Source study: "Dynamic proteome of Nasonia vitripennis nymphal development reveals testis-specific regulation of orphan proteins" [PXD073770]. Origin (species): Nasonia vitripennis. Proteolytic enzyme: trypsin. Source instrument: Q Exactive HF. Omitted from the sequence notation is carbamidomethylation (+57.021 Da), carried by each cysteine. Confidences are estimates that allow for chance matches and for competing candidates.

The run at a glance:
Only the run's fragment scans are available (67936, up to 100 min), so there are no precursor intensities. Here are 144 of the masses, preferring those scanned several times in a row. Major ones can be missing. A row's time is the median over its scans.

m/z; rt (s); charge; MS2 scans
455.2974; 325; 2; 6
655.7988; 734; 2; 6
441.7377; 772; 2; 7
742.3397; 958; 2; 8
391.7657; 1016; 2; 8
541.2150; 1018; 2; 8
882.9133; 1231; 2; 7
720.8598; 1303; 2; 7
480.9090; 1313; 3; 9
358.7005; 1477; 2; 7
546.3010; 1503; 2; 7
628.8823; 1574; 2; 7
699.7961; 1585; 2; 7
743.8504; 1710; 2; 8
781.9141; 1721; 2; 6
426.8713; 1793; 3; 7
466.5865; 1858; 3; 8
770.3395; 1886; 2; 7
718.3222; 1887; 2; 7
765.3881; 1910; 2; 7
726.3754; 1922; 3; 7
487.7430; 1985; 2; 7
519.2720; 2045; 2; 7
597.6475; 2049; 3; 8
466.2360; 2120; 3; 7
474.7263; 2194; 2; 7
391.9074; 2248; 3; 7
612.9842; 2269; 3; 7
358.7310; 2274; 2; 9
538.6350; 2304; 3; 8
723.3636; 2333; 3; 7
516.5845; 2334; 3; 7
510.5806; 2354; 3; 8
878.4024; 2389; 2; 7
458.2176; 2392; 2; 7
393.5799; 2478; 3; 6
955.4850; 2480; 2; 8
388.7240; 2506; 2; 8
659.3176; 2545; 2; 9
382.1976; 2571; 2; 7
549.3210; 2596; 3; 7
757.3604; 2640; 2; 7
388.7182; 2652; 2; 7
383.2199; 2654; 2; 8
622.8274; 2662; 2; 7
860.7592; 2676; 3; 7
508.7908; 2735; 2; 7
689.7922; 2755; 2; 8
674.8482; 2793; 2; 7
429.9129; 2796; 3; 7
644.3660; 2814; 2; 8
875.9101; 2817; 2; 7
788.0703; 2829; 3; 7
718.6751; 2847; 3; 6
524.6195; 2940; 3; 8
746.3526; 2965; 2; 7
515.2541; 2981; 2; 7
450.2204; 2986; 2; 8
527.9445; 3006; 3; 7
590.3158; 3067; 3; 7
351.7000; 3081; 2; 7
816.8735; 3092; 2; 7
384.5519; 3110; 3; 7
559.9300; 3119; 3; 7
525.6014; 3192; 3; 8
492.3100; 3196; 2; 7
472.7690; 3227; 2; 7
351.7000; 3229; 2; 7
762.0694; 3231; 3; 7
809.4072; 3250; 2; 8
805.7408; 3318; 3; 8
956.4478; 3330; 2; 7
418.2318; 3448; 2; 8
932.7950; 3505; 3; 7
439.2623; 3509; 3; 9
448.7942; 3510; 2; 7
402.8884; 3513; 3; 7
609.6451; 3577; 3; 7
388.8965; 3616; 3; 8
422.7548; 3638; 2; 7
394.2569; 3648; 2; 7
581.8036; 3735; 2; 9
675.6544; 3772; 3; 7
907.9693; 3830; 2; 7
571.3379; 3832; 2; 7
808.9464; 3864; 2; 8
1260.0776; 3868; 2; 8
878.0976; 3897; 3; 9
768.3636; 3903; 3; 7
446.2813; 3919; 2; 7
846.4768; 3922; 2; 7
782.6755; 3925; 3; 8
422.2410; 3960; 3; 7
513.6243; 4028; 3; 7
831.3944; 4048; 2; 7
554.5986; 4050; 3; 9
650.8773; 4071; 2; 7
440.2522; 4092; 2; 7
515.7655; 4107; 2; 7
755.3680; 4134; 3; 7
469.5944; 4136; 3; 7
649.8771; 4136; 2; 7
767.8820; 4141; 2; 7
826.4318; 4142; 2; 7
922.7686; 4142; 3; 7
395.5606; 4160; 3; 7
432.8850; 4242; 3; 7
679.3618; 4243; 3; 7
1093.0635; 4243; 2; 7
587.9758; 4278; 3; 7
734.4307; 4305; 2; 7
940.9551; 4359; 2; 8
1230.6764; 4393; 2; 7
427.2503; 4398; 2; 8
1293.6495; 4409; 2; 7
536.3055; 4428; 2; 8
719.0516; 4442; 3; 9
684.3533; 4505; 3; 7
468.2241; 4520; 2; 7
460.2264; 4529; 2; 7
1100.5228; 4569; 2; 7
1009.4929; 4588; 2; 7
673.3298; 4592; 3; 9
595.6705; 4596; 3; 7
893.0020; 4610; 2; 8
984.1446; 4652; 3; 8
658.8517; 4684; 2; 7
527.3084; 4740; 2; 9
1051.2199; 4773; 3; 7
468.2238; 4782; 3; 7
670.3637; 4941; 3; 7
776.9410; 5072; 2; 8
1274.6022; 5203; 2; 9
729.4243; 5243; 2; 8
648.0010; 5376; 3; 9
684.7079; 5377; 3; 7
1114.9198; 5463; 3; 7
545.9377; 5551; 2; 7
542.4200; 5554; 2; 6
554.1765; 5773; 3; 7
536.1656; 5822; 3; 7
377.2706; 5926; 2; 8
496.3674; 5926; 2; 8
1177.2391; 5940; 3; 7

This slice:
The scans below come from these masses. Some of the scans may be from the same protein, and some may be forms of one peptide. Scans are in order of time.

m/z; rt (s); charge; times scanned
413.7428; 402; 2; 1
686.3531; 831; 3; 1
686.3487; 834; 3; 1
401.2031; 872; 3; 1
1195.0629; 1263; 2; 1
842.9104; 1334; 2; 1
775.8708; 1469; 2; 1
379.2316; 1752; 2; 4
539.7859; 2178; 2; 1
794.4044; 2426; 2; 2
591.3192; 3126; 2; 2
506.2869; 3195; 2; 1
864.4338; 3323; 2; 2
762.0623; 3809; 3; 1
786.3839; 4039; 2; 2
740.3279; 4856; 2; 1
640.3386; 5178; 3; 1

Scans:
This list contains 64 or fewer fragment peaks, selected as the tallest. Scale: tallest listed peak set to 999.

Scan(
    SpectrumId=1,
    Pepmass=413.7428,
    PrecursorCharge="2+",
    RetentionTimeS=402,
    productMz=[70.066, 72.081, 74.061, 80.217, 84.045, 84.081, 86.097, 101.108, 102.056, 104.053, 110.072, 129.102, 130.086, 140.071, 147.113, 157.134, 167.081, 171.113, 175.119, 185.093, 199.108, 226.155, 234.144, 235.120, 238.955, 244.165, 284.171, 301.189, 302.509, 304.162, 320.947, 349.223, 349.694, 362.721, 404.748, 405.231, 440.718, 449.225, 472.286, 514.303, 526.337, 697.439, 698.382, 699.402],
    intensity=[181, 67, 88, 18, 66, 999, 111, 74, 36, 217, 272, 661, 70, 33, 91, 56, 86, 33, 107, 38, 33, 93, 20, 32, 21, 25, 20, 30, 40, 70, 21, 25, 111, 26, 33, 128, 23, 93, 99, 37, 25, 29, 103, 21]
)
Annotated peaks: y1 +K 147.113, y2 +P 244.165, y3 +G 301.189, y5 +VN 514.303, y7 +PS 698.382, y7^2 349.694, b2 +KP 226.155, y1-H2O 129.102, y1-NH3 130.086, a1 101.108, parent-NH3^2 405.231, imm(P) 70.066, imm(V) 72.081, imm(K-NH3) 84.081
First choice: KPSVNGPK
Confidence in the match: 99%
From: La-related protein 1 (A0A7M7M6U7)

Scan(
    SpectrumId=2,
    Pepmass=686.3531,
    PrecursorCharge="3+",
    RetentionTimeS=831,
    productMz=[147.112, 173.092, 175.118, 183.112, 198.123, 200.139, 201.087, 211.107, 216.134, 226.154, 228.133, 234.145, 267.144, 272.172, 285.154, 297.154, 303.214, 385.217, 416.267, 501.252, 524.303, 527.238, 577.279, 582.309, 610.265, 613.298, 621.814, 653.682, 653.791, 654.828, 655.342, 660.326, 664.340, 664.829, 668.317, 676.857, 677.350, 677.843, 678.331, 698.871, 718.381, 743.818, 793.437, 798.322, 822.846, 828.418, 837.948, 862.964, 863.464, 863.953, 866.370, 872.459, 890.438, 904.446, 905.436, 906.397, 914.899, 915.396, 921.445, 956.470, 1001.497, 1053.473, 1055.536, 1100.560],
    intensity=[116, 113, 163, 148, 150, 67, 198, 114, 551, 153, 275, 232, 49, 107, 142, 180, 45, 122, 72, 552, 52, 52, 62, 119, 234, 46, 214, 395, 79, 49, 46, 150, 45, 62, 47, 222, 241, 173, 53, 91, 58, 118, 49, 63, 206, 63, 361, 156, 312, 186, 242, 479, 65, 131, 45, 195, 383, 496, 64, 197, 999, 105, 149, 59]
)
Annotated peaks: y1 +R 175.118, y2 +K 303.214, y6 718.381, y8 +GE 904.446, y9 +P 1001.497, y9^2 501.252, y10 +V 1100.560, b2 +SK 216.134, b6 660.326, b8 +PA 828.418, b9 +Q 956.470, b10 +V 1055.536, b2-H2O 198.123, internal QPA 297.154
First choice: SKQTSQPAQVPGESAQEKR via the M+1 peak
Confidence in the match: 99%
From: La-related protein 1 (A0A7M7M6U7)

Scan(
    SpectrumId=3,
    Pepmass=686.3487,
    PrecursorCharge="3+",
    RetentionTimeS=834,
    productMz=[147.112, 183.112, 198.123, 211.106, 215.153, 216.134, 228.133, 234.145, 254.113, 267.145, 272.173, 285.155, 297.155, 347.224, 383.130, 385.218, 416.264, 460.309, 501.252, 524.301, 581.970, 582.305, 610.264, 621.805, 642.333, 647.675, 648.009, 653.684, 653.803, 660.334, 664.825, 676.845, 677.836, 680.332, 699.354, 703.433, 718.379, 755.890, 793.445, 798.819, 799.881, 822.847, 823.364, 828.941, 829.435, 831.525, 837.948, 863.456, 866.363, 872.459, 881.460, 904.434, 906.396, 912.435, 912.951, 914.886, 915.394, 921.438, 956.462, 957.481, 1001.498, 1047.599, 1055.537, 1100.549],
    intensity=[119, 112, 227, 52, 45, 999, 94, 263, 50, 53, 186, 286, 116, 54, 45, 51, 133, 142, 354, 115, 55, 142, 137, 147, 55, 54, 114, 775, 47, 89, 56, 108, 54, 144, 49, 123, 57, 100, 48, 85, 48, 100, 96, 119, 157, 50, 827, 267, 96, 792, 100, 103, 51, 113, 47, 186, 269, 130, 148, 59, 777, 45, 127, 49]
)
Annotated peaks: y6 718.379, y8 +GE 904.434, y9 +P 1001.498, y9^2 501.252, y10 +V 1100.549, b2 +SK 216.134, b6 660.334, b9 +PAQ 956.462, b10 +V 1055.537, y17-NH3^2 912.435, b2-H2O 198.123, b6-H2O 642.333, parent-NH3^3 680.332, internal QPA 297.155
First choice: SKQTSQPAQVPGESAQEKR via the M+1 peak
Confidence in the match: 45%
Alternatives: SKQTSQPAQ[Deamidated]VPGESAQEKR, probability 20%
From: La-related protein 1 (A0A7M7M6U7), if the peptide is right

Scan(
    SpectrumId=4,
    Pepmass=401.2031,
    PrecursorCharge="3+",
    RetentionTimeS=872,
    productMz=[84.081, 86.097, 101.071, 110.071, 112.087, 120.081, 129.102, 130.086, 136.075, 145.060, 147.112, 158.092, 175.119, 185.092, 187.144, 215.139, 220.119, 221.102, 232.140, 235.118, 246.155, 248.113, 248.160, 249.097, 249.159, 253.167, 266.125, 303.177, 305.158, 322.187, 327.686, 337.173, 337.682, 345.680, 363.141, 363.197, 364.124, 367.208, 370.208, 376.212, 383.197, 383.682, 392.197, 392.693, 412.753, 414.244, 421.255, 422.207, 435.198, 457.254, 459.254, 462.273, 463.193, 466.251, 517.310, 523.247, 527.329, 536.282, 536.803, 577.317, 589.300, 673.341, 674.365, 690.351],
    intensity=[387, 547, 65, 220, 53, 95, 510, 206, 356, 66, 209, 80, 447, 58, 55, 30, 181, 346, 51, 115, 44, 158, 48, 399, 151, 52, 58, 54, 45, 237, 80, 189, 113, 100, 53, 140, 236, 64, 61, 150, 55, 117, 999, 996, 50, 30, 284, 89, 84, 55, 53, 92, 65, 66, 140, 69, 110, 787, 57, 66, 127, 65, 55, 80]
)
Annotated peaks: none made
First choice: unknown

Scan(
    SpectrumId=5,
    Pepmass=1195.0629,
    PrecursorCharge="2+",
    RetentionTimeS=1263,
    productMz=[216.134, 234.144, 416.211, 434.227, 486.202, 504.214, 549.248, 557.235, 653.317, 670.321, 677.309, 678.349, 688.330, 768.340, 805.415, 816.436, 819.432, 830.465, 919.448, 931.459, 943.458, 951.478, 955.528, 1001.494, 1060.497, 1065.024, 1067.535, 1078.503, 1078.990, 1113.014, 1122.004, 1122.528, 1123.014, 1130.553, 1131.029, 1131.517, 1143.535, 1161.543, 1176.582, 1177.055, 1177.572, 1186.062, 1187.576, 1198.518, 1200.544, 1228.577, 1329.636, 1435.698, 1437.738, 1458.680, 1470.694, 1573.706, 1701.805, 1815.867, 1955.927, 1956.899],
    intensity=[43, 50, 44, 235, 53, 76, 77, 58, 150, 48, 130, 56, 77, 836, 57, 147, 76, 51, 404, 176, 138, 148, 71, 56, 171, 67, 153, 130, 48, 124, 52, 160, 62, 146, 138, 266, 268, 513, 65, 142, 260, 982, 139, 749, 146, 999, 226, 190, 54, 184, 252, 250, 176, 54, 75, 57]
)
Annotated peaks: none made
First choice: no peptide assigned

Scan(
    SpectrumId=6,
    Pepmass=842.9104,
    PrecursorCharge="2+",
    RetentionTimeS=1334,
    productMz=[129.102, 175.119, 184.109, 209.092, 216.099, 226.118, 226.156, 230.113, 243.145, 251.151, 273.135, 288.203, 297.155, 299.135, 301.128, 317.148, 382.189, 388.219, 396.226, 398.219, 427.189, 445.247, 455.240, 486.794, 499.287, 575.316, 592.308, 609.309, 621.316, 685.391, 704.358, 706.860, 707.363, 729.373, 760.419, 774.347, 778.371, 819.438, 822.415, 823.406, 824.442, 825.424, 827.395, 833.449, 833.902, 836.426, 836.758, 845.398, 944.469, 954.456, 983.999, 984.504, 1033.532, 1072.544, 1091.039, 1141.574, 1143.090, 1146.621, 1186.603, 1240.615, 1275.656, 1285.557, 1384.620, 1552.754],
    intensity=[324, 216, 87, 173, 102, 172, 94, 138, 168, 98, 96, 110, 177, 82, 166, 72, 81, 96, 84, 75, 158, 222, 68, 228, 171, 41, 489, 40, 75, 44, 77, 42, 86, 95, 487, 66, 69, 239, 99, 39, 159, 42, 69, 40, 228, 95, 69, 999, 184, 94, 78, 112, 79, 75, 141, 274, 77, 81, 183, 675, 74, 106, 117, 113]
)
Annotated peaks: y8 845.398, y9 +V 944.469, y12 +PAQ 1240.615, b2 +QT 230.113, b3 +S 317.148, y1-H2O 129.102, y8-H2O 827.395, b3-H2O 299.135, b4-H2O 427.189, b8-H2O 822.415, b8-NH3 823.406, parent-H2O^2 833.902, internal QPA 297.155, internal PAQV 396.226
First choice: QTSQPAQVPGESAQEK
Confidence in the match: 90%
From: La-related protein 1 (A0A7M7M6U7)

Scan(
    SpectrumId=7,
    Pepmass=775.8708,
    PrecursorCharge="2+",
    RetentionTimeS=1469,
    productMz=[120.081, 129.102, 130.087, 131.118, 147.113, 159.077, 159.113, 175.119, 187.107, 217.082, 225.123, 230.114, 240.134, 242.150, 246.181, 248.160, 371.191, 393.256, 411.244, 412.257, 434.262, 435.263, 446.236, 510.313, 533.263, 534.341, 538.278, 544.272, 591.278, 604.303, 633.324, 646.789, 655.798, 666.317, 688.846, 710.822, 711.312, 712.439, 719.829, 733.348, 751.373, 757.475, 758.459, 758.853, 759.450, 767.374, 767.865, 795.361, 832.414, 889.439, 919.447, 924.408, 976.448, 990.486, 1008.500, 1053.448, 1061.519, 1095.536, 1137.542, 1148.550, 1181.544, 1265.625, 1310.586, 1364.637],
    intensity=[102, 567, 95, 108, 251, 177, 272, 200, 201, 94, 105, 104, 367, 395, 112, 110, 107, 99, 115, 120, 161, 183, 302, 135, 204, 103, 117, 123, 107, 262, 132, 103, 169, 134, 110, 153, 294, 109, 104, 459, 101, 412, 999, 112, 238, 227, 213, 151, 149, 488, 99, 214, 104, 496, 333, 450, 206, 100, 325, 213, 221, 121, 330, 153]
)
Annotated peaks: y1 +R 175.119, y4 +PSS 446.236, y5 +S 533.263, y6 +A 604.303, y7 +E 733.348, y8 +V 832.414, y9 +G 889.439, y10 +T 990.486, y11 +A 1061.519, y12 +S 1148.550, y14 +SE 1364.637, b2 +SV 187.107, a2 159.113, internal ATG 230.114
First choice: SVSESATGVEASPSSR
Confidence in the match: 99%
From: La-related protein 1 (A0A7M7M6U7)
Probably mixed in: IQEKEEEFENTR, 2+, precursor 776.37. Ions: b2 242.150, b3 371.191, y5 666.317, y6 795.361, y7 924.408, y8 1053.448, y9 1181.544, y10 1310.586

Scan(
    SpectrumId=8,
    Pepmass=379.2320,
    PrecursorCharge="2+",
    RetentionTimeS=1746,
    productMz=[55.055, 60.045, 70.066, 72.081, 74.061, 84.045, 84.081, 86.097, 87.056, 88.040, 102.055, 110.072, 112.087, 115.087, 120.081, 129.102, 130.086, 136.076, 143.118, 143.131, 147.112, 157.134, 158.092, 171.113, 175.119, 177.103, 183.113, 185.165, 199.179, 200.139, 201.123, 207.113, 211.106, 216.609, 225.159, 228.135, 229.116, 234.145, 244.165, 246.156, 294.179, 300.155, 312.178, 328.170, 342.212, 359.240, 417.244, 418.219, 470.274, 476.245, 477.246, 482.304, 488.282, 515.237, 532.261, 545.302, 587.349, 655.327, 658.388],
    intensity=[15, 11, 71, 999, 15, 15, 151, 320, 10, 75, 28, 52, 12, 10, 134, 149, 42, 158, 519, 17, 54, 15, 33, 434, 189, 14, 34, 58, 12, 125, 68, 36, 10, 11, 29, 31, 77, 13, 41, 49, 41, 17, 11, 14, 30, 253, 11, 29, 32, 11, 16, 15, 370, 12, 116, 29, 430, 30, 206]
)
Annotated peaks: y1 +R 175.119, y2 +A 246.156, y3 +I 359.240, y4 +E 488.282, y5 +V 587.349, y5^2 294.179, y6 +A 658.388, b2 +VA 171.113, y1-NH3 158.092, y3-NH3 342.212, y4-H2O 470.274, a2 143.118, internal VE-CO 201.123, internal VE-H2O 211.106, internal VE 229.116, internal AVE 300.155, imm(V) 72.081, imm(E-H2O) 84.045, imm(L/I) 86.097, imm(E) 102.055, imm(R-NH3) 112.087
First choice: VAVEIAR
Confidence in the match: 98%
From: RRM domain-containing protein (A0A7M7H5C1)

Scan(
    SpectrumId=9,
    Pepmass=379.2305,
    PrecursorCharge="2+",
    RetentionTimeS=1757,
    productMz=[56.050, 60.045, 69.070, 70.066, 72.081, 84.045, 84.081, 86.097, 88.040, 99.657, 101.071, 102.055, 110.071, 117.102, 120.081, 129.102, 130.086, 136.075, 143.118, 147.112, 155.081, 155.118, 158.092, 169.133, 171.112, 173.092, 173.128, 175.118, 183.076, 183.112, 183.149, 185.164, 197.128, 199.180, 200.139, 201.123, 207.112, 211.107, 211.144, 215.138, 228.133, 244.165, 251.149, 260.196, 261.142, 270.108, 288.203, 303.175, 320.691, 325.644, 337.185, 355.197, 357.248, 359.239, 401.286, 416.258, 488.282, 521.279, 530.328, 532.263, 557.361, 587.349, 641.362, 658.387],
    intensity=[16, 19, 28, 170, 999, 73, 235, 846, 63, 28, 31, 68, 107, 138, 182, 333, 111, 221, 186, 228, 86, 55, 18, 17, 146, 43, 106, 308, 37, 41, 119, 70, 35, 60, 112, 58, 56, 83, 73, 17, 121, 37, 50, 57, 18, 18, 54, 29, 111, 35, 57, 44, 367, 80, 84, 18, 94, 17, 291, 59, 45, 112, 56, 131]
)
Same precursor as scan 8 and at about the same time. The peaks in common include scan 8's b2, y1, y3, y4, y5 and y6.
Annotated peaks: y1 +R 175.118, y3 +IA 359.239, y4 +E 488.282, y5 +V 587.349, y6 +A 658.387, b2 +VA 171.112, y1-NH3 158.092, y6-NH3 641.362, y6-H2O^2 320.691, a2 143.118, imm(V) 72.081, imm(E-H2O) 84.045, imm(L/I) 86.097, imm(E) 102.055
First choice: VAVEIAR
Confidence in the match: 95%
From: RRM domain-containing protein (A0A7M7H5C1)

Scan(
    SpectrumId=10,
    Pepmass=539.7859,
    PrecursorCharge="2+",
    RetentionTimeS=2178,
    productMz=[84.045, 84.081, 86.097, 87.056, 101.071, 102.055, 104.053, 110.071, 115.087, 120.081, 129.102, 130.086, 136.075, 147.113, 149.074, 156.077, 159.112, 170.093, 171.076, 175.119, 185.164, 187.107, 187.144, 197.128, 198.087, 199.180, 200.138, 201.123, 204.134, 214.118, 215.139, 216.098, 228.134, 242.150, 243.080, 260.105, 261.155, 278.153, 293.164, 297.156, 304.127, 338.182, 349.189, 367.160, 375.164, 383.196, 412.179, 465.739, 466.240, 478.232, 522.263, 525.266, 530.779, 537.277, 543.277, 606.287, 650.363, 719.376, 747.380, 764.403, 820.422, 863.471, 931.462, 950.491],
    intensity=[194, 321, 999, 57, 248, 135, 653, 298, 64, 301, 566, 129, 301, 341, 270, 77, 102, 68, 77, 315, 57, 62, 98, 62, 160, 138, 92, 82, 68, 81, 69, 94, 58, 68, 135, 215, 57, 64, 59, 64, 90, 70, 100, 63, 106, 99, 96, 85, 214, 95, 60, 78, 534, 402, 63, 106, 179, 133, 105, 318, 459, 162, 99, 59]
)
Annotated peaks: y1 +R 175.119, y2 +Y 338.182, y3 +Q 466.240, y4 +A 537.277, y5 +L 650.363, y6 +N 764.403, y7 +V 863.471, b2 +QS 216.098, y6-NH3 747.380, b2-H2O 198.087, b3-H2O 297.156, b4-NH3 412.179, b5-NH3 525.266, a1 101.071, parent-H2O^2 530.779, imm(Q-NH3) 84.045, imm(L/I) 86.097, imm(N) 87.056, imm(Y) 136.075
First choice: QSVNLAQYR
Confidence in the match: 99%
From: La-related protein 1 (A0A7M7M6U7)
Probably mixed in: MQTLQEAMK, 2+, precursor 540.26. Ions: y1 147.113, b2 260.105, y2 278.153, y3 349.189, y4 478.232, y5 606.287, y6 719.376, y7 820.422

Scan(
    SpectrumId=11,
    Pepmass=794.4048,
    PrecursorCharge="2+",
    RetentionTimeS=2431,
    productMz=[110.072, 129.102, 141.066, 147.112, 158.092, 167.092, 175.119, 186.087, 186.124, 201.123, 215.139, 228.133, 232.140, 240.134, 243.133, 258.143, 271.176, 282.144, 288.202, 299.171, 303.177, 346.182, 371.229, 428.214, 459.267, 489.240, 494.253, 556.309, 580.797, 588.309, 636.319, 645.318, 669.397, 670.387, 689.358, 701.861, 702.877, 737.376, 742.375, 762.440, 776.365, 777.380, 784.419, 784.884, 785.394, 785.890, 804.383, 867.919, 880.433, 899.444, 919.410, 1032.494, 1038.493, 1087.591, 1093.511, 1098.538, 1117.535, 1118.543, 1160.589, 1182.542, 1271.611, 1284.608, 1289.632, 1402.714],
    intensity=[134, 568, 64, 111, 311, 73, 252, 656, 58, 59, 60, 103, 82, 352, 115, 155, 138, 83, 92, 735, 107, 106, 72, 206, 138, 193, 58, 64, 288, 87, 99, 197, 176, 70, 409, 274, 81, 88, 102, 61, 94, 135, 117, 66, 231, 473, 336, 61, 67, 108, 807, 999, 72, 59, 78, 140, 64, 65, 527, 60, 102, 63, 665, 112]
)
Annotated peaks: y1 +R 175.119, y2 +G 232.140, y3 +N 346.182, y4 +L 459.267, y5 +E 588.309, y6 +T 689.358, y7 +D 804.383, y8 +D 919.410, y9 +L 1032.494, y10 +K 1160.589, y10^2 580.797, y11 +E 1289.632, y11^2 645.318, y12 +I 1402.714, y12^2 701.861, y13^2 +A 737.376, b2 +NA 186.087, b3 +I 299.171, b4 +E 428.214, b5 +K 556.309, b6 +L 669.397, b7 +D 784.419, b8 +D 899.444, y11-H2O 1271.611, y11-H2O^2 636.319, b3-NH3 282.144, a2 158.092, a3 271.176, parent-H2O^2 785.394, parent-NH3^2 785.890, internal IE-CO 215.139, internal LN 228.133, internal EK-H2O 240.134, internal IE 243.133, internal EK 258.143, internal IEK 371.229
First choice: NAIEKLDDTELNGR
Confidence in the match: 99%
From: RRM domain-containing protein (A0A7M7H5C1)

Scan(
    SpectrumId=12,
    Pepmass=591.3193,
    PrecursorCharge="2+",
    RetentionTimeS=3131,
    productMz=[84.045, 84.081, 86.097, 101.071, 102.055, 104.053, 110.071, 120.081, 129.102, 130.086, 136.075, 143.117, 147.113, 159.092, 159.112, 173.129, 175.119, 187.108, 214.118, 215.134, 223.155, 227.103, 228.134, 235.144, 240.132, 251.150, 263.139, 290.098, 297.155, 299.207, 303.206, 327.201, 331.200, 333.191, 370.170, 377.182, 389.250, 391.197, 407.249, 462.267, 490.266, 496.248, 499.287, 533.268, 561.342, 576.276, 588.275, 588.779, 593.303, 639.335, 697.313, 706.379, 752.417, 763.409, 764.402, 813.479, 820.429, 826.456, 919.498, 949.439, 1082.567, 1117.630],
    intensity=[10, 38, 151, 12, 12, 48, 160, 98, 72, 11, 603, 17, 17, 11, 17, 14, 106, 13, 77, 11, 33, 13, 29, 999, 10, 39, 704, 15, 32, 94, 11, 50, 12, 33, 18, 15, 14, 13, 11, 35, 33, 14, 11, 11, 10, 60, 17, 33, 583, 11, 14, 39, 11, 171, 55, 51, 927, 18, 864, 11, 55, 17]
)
Annotated peaks: y1 +R 175.119, y3 +GT 333.191, y4 +Y 496.248, y5 +P 593.303, y5^2 297.155, y7 +GL 763.409, y8 +G 820.429, y9 +V 919.498, y10 +Y 1082.567, b2 +VY 263.139, y5-NH3 576.276, y10-NH3^2 533.268, a2 235.144, internal VGG 214.118, internal GGL 228.134, internal VGGL 327.201, internal YVGG 377.182, imm(L/I) 86.097, imm(Y) 136.075
First choice: VYVGGLPYGTR
Confidence in the match: 99%
From: a variant or close relative of RRM domain-containing protein (A0A7M7H5C1)

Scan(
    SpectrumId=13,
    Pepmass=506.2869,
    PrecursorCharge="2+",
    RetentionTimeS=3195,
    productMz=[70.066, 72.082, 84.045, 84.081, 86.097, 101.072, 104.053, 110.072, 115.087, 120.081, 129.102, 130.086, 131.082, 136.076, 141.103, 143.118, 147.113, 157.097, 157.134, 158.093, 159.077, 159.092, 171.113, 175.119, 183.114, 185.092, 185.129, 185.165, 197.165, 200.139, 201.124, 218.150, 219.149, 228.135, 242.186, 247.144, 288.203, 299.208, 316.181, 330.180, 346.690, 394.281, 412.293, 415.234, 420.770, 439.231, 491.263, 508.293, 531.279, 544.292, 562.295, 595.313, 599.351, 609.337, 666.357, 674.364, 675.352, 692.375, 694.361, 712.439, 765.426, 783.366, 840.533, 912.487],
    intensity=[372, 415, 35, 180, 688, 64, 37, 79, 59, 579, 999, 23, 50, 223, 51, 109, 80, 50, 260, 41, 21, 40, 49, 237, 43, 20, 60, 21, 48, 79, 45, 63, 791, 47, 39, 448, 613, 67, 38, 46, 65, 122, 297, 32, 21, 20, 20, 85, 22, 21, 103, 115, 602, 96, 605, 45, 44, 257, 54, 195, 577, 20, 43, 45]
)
Annotated peaks: y1 +R 175.119, y3 +TY 439.231, y5 +GL 609.337, y6 +G 666.357, y7 +V 765.426, y8 +F 912.487, b2 +VF 247.144, y1-NH3 158.093, a2 219.149, internal VG-CO 129.102, internal VG 157.097, internal GGL 228.135, imm(V) 72.082, imm(L/I) 86.097, imm(F) 120.081, imm(Y) 136.076
First choice: VFVGGLTYR
Confidence in the match: 99%
From: RRM domain-containing protein (A0A7M7H5C1)
Probably mixed in: GLKLPVDIR, 2+, precursor 505.82. Ions: b2 171.113, y2 288.203, b3 299.208, b4 412.293, y5 599.351, y6 712.439, y7 840.533

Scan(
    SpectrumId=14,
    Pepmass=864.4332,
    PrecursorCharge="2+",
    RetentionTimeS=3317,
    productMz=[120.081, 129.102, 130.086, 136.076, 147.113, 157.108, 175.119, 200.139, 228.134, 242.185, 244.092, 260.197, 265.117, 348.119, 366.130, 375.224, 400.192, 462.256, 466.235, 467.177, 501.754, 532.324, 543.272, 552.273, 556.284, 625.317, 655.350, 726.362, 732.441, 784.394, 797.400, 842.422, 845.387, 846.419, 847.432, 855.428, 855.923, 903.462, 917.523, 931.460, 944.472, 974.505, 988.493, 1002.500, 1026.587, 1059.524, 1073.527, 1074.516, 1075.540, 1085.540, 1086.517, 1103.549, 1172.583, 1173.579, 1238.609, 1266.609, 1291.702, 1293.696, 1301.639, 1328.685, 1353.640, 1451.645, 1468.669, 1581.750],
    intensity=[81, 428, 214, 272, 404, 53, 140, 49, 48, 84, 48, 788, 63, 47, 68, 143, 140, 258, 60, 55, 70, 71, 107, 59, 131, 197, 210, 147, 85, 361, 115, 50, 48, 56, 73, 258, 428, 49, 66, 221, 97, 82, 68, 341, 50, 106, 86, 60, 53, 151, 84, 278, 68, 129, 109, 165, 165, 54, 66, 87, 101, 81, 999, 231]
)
Annotated peaks: y1 +K 147.113, y2 +L 260.197, y3 +D 375.224, y4 +S 462.256, y5 +Y 625.317, y6 +T 726.362, y7 +A 797.400, y8 +F 944.472, y10 +VE 1172.583, y12 +GV 1328.685, b3 +RNE 400.192, b5 +GV 556.284, b6 +V 655.350, b7 +E 784.394, b8 +F 931.460, b8^2 466.235, b9 +A 1002.500, b9^2 501.754, b10 +T 1103.549, b10^2 552.273, b11 +Y 1266.609, b12 +S 1353.640, b13 +D 1468.669, b14 +L 1581.750, y1-H2O 129.102, y1-NH3 130.086, y2-H2O 242.185, b10-H2O 1085.540, b10-NH3 1086.517, b10-H2O^2 543.272, b13-NH3 1451.645, a8 903.462, a9 974.505, a11 1238.609, parent-H2O^2 855.428, parent-NH3^2 855.923, internal NE 244.092, internal TY 265.117, internal YSD-H2O 348.119, internal YSD 366.130, internal TYSD 467.177, imm(F) 120.081, imm(Y) 136.076
First choice: RNEGVVEFATYSDLK
Confidence in the match: 99%
From: RRM domain-containing protein (A0A7M7H5C1)

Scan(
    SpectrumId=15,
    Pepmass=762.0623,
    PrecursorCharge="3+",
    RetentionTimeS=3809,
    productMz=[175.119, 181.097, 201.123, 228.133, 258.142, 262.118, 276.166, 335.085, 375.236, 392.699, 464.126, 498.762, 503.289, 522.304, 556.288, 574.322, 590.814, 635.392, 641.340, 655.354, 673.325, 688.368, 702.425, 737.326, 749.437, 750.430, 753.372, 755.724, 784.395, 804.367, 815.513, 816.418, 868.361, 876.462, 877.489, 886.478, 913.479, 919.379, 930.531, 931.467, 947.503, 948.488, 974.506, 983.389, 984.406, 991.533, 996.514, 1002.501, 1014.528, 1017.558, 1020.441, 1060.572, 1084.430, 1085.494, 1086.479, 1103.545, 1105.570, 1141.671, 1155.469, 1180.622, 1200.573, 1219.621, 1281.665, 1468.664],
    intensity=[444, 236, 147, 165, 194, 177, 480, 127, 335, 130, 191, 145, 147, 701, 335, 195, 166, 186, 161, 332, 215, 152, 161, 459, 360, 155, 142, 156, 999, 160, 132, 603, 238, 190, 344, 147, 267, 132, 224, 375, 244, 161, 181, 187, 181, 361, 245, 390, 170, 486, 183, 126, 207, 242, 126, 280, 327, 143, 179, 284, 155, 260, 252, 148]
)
Annotated peaks: y5 574.322, y6 +K 702.425, y7 +L 815.513, y8 +D 930.531, y9 +S 1017.558, y10 +Y 1180.622, y10^2 590.814, y11 +T 1281.665, y11^2 641.340, b5 556.288, b6 +V 655.354, b7 +E 784.395, b7^2 392.699, b8 +F 931.467, b9 +A 1002.501, b10 +T 1103.545, b13 +YSD 1468.664, y2-H2O 258.142, a9 974.506, parent-H2O^3 755.724
First choice: RNEGVVEFATYSDLKNAIEK via the M+1 peak
Confidence in the match: 99%
From: RRM domain-containing protein (A0A7M7H5C1)

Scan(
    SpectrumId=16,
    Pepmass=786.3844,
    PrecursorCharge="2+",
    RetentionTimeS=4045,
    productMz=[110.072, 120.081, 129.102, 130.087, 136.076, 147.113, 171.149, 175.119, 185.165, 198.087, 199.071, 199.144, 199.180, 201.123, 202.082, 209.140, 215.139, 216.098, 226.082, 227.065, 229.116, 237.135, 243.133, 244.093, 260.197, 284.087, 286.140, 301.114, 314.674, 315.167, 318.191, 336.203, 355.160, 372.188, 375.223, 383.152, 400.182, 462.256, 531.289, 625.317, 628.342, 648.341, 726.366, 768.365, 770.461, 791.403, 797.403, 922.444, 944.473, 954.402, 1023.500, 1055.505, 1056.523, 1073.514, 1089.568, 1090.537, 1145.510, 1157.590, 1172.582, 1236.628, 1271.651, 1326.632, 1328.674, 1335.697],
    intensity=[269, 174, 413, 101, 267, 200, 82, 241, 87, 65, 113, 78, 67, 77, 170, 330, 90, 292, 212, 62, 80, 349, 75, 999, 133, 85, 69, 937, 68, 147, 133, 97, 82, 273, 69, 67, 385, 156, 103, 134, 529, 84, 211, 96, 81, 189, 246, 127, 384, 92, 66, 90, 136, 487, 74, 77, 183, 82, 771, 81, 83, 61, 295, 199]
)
Relative to scan 14, this peptide measures about 156.10 Da lighter. The peaks in common include scan 14's y3, y4, y5, y6, y7, y8, y10 and y12. Moved by the same mass: that scan's b3 to 244.093 (b2 here), b5 to 400.182 (b4 here).
Annotated peaks: y1 +K 147.113, y2 +L 260.197, y3 +D 375.223, y4 +S 462.256, y5 +Y 625.317, y6 +T 726.366, y7 +A 797.403, y8 +F 944.473, y9 +E 1073.514, y10 +V 1172.582, y11 +V 1271.651, y12 +G 1328.674, b2 +NE 244.093, b3 +G 301.114, b4 +V 400.182, y1-H2O 129.102, y1-NH3 130.087, y9-H2O 1055.505, b2-H2O 226.082, b2-NH3 227.065, b3-NH3 284.087, b4-NH3 383.152, a2 216.098, a4 372.188, internal VV-CO 171.149, internal VV 199.144, internal VE-CO 201.123, internal VE 229.116, internal EGV 286.140, imm(F) 120.081, imm(Y) 136.076
First choice: NEGVVEFATYSDLK
Confidence in the match: 99%
From: RRM domain-containing protein (A0A7M7H5C1)

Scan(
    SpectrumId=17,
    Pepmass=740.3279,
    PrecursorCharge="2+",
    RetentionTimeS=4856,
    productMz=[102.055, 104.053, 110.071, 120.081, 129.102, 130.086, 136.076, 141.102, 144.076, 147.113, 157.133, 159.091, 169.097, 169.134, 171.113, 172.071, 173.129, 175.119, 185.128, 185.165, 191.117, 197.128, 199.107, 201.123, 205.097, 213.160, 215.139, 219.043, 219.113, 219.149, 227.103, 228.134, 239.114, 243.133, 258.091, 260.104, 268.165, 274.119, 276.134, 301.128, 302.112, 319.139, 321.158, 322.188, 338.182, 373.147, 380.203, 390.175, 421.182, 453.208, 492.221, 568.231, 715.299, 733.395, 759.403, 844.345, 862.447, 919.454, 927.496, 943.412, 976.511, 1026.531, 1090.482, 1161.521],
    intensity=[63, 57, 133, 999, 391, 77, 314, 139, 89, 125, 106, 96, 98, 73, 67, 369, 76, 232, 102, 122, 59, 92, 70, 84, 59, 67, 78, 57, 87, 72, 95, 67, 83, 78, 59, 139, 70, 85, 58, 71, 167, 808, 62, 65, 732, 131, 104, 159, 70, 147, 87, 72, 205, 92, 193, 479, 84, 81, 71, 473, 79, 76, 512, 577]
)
Annotated peaks: y1 +R 175.119, y2 +Y 338.182, y3 +D 453.208, y4 +D 568.231, y5 +F 715.299, y6 +E 844.345, y7 +V 943.412, y8 +F 1090.482, y9 +A 1161.521, b2 +NG 172.071, b3 +F 319.139, b4 +A 390.175, y2-NH3 321.158, b3-H2O 301.128, b3-NH3 302.112, b4-NH3 373.147, a2 144.076, internal FA-CO 191.117, internal GF 205.097, internal FA 219.113, internal GFA 276.134, imm(E) 102.055, imm(F) 120.081, imm(Y) 136.076
First choice: NGFAFVEFDDYR
Confidence in the match: 99%
From: RRM domain-containing protein (A0A7M7H5C1)

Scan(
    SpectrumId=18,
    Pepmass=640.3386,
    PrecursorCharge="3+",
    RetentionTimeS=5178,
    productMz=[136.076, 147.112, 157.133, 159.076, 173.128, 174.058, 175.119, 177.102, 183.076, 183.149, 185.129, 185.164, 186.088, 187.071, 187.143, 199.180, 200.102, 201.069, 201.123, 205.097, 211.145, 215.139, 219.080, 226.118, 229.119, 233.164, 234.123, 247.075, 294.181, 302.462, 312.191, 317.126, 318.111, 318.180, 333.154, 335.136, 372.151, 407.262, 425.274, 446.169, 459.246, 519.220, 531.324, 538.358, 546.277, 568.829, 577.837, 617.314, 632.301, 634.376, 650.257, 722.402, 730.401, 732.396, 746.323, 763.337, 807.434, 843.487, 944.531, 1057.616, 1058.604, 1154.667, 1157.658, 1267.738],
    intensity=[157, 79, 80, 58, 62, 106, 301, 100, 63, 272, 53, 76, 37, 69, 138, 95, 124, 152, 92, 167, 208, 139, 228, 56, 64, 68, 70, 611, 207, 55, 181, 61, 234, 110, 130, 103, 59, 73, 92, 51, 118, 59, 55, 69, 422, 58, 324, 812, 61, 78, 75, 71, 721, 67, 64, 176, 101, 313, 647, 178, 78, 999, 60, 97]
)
Annotated peaks: y1 +R 175.119, y3 +FH 459.246, y4 +S 546.277, y5 +A 617.314, y6 +I 730.401, y7 +L 843.487, y8 +T 944.531, y9 +I 1057.616, y10 +P 1154.667, y10^2 577.837, y11^2 +L 634.376, b2 +MD 247.075, b3 +A 318.111, b4 +Q 446.169, b6 +GF 650.257, b7 +L 763.337, y10-H2O^2 568.829, b7-NH3 746.323, a2 219.080, internal IA-CO 157.133, internal AS 159.076, internal GF-CO 177.102, internal LP-CO 183.149, internal IA 185.129, internal QG 186.088, internal DA 187.071, internal IT-CO 187.143, internal AQ 200.102, internal GF 205.097, internal LP 211.145, internal IT 215.139, internal PIT-H2O 294.181, internal PIT 312.191, internal GFL 318.180, internal QGF 333.154, internal DAQG 372.151, internal LPIT 425.274, internal PITLI 538.358
First choice: MDAQGFLPITLIASFHR via the M+2 peak
Confidence in the match: 99%
From: La-related protein 1 (A0A7M7M6U7)

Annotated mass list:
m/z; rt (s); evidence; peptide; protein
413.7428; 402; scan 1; KPSVNGPK; La-related protein 1 (A0A7M7M6U7)
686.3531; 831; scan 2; SKQTSQPAQVPGESAQEKR via the M+1 peak; La-related protein 1 (A0A7M7M6U7)
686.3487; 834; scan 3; SKQTSQPAQVPGESAQEKR via the M+1 peak (only a guess); La-related protein 1 (A0A7M7M6U7), if the peptide is right
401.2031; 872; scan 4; unknown; -
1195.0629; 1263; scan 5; unknown; -
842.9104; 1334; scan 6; QTSQPAQVPGESAQEK; La-related protein 1 (A0A7M7M6U7)
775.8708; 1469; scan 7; SVSESATGVEASPSSR; La-related protein 1 (A0A7M7M6U7)
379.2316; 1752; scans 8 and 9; VAVEIAR; RRM domain-containing protein (A0A7M7H5C1)
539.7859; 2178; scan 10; QSVNLAQYR; La-related protein 1 (A0A7M7M6U7)
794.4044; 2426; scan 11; NAIEKLDDTELNGR; RRM domain-containing protein (A0A7M7H5C1)
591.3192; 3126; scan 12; VYVGGLPYGTR; a variant or close relative of RRM domain-containing protein (A0A7M7H5C1)
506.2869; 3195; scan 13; VFVGGLTYR; RRM domain-containing protein (A0A7M7H5C1)
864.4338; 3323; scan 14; RNEGVVEFATYSDLK; RRM domain-containing protein (A0A7M7H5C1)
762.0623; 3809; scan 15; RNEGVVEFATYSDLKNAIEK via the M+1 peak; RRM domain-containing protein (A0A7M7H5C1)
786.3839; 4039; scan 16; NEGVVEFATYSDLK; RRM domain-containing protein (A0A7M7H5C1)
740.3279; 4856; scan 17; NGFAFVEFDDYR; RRM domain-containing protein (A0A7M7H5C1)
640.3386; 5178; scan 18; MDAQGFLPITLIASFHR via the M+2 peak; La-related protein 1 (A0A7M7M6U7)

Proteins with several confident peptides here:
- Scans 1, 2, 6, 7, 10 and 18: 6 peptides of La-related protein 1 (A0A7M7M6U7). These scans cover residues 374-381, 591-607, 982-1000, 1273-1288 and 1320-1328 of its 1380 residues. Scan 3 may belong here too.
- Scans 8, 9, 11, 12, 13, 14, 15, 16 and 17: 8 peptides of RRM domain-containing protein (A0A7M7H5C1) or of its close relatives.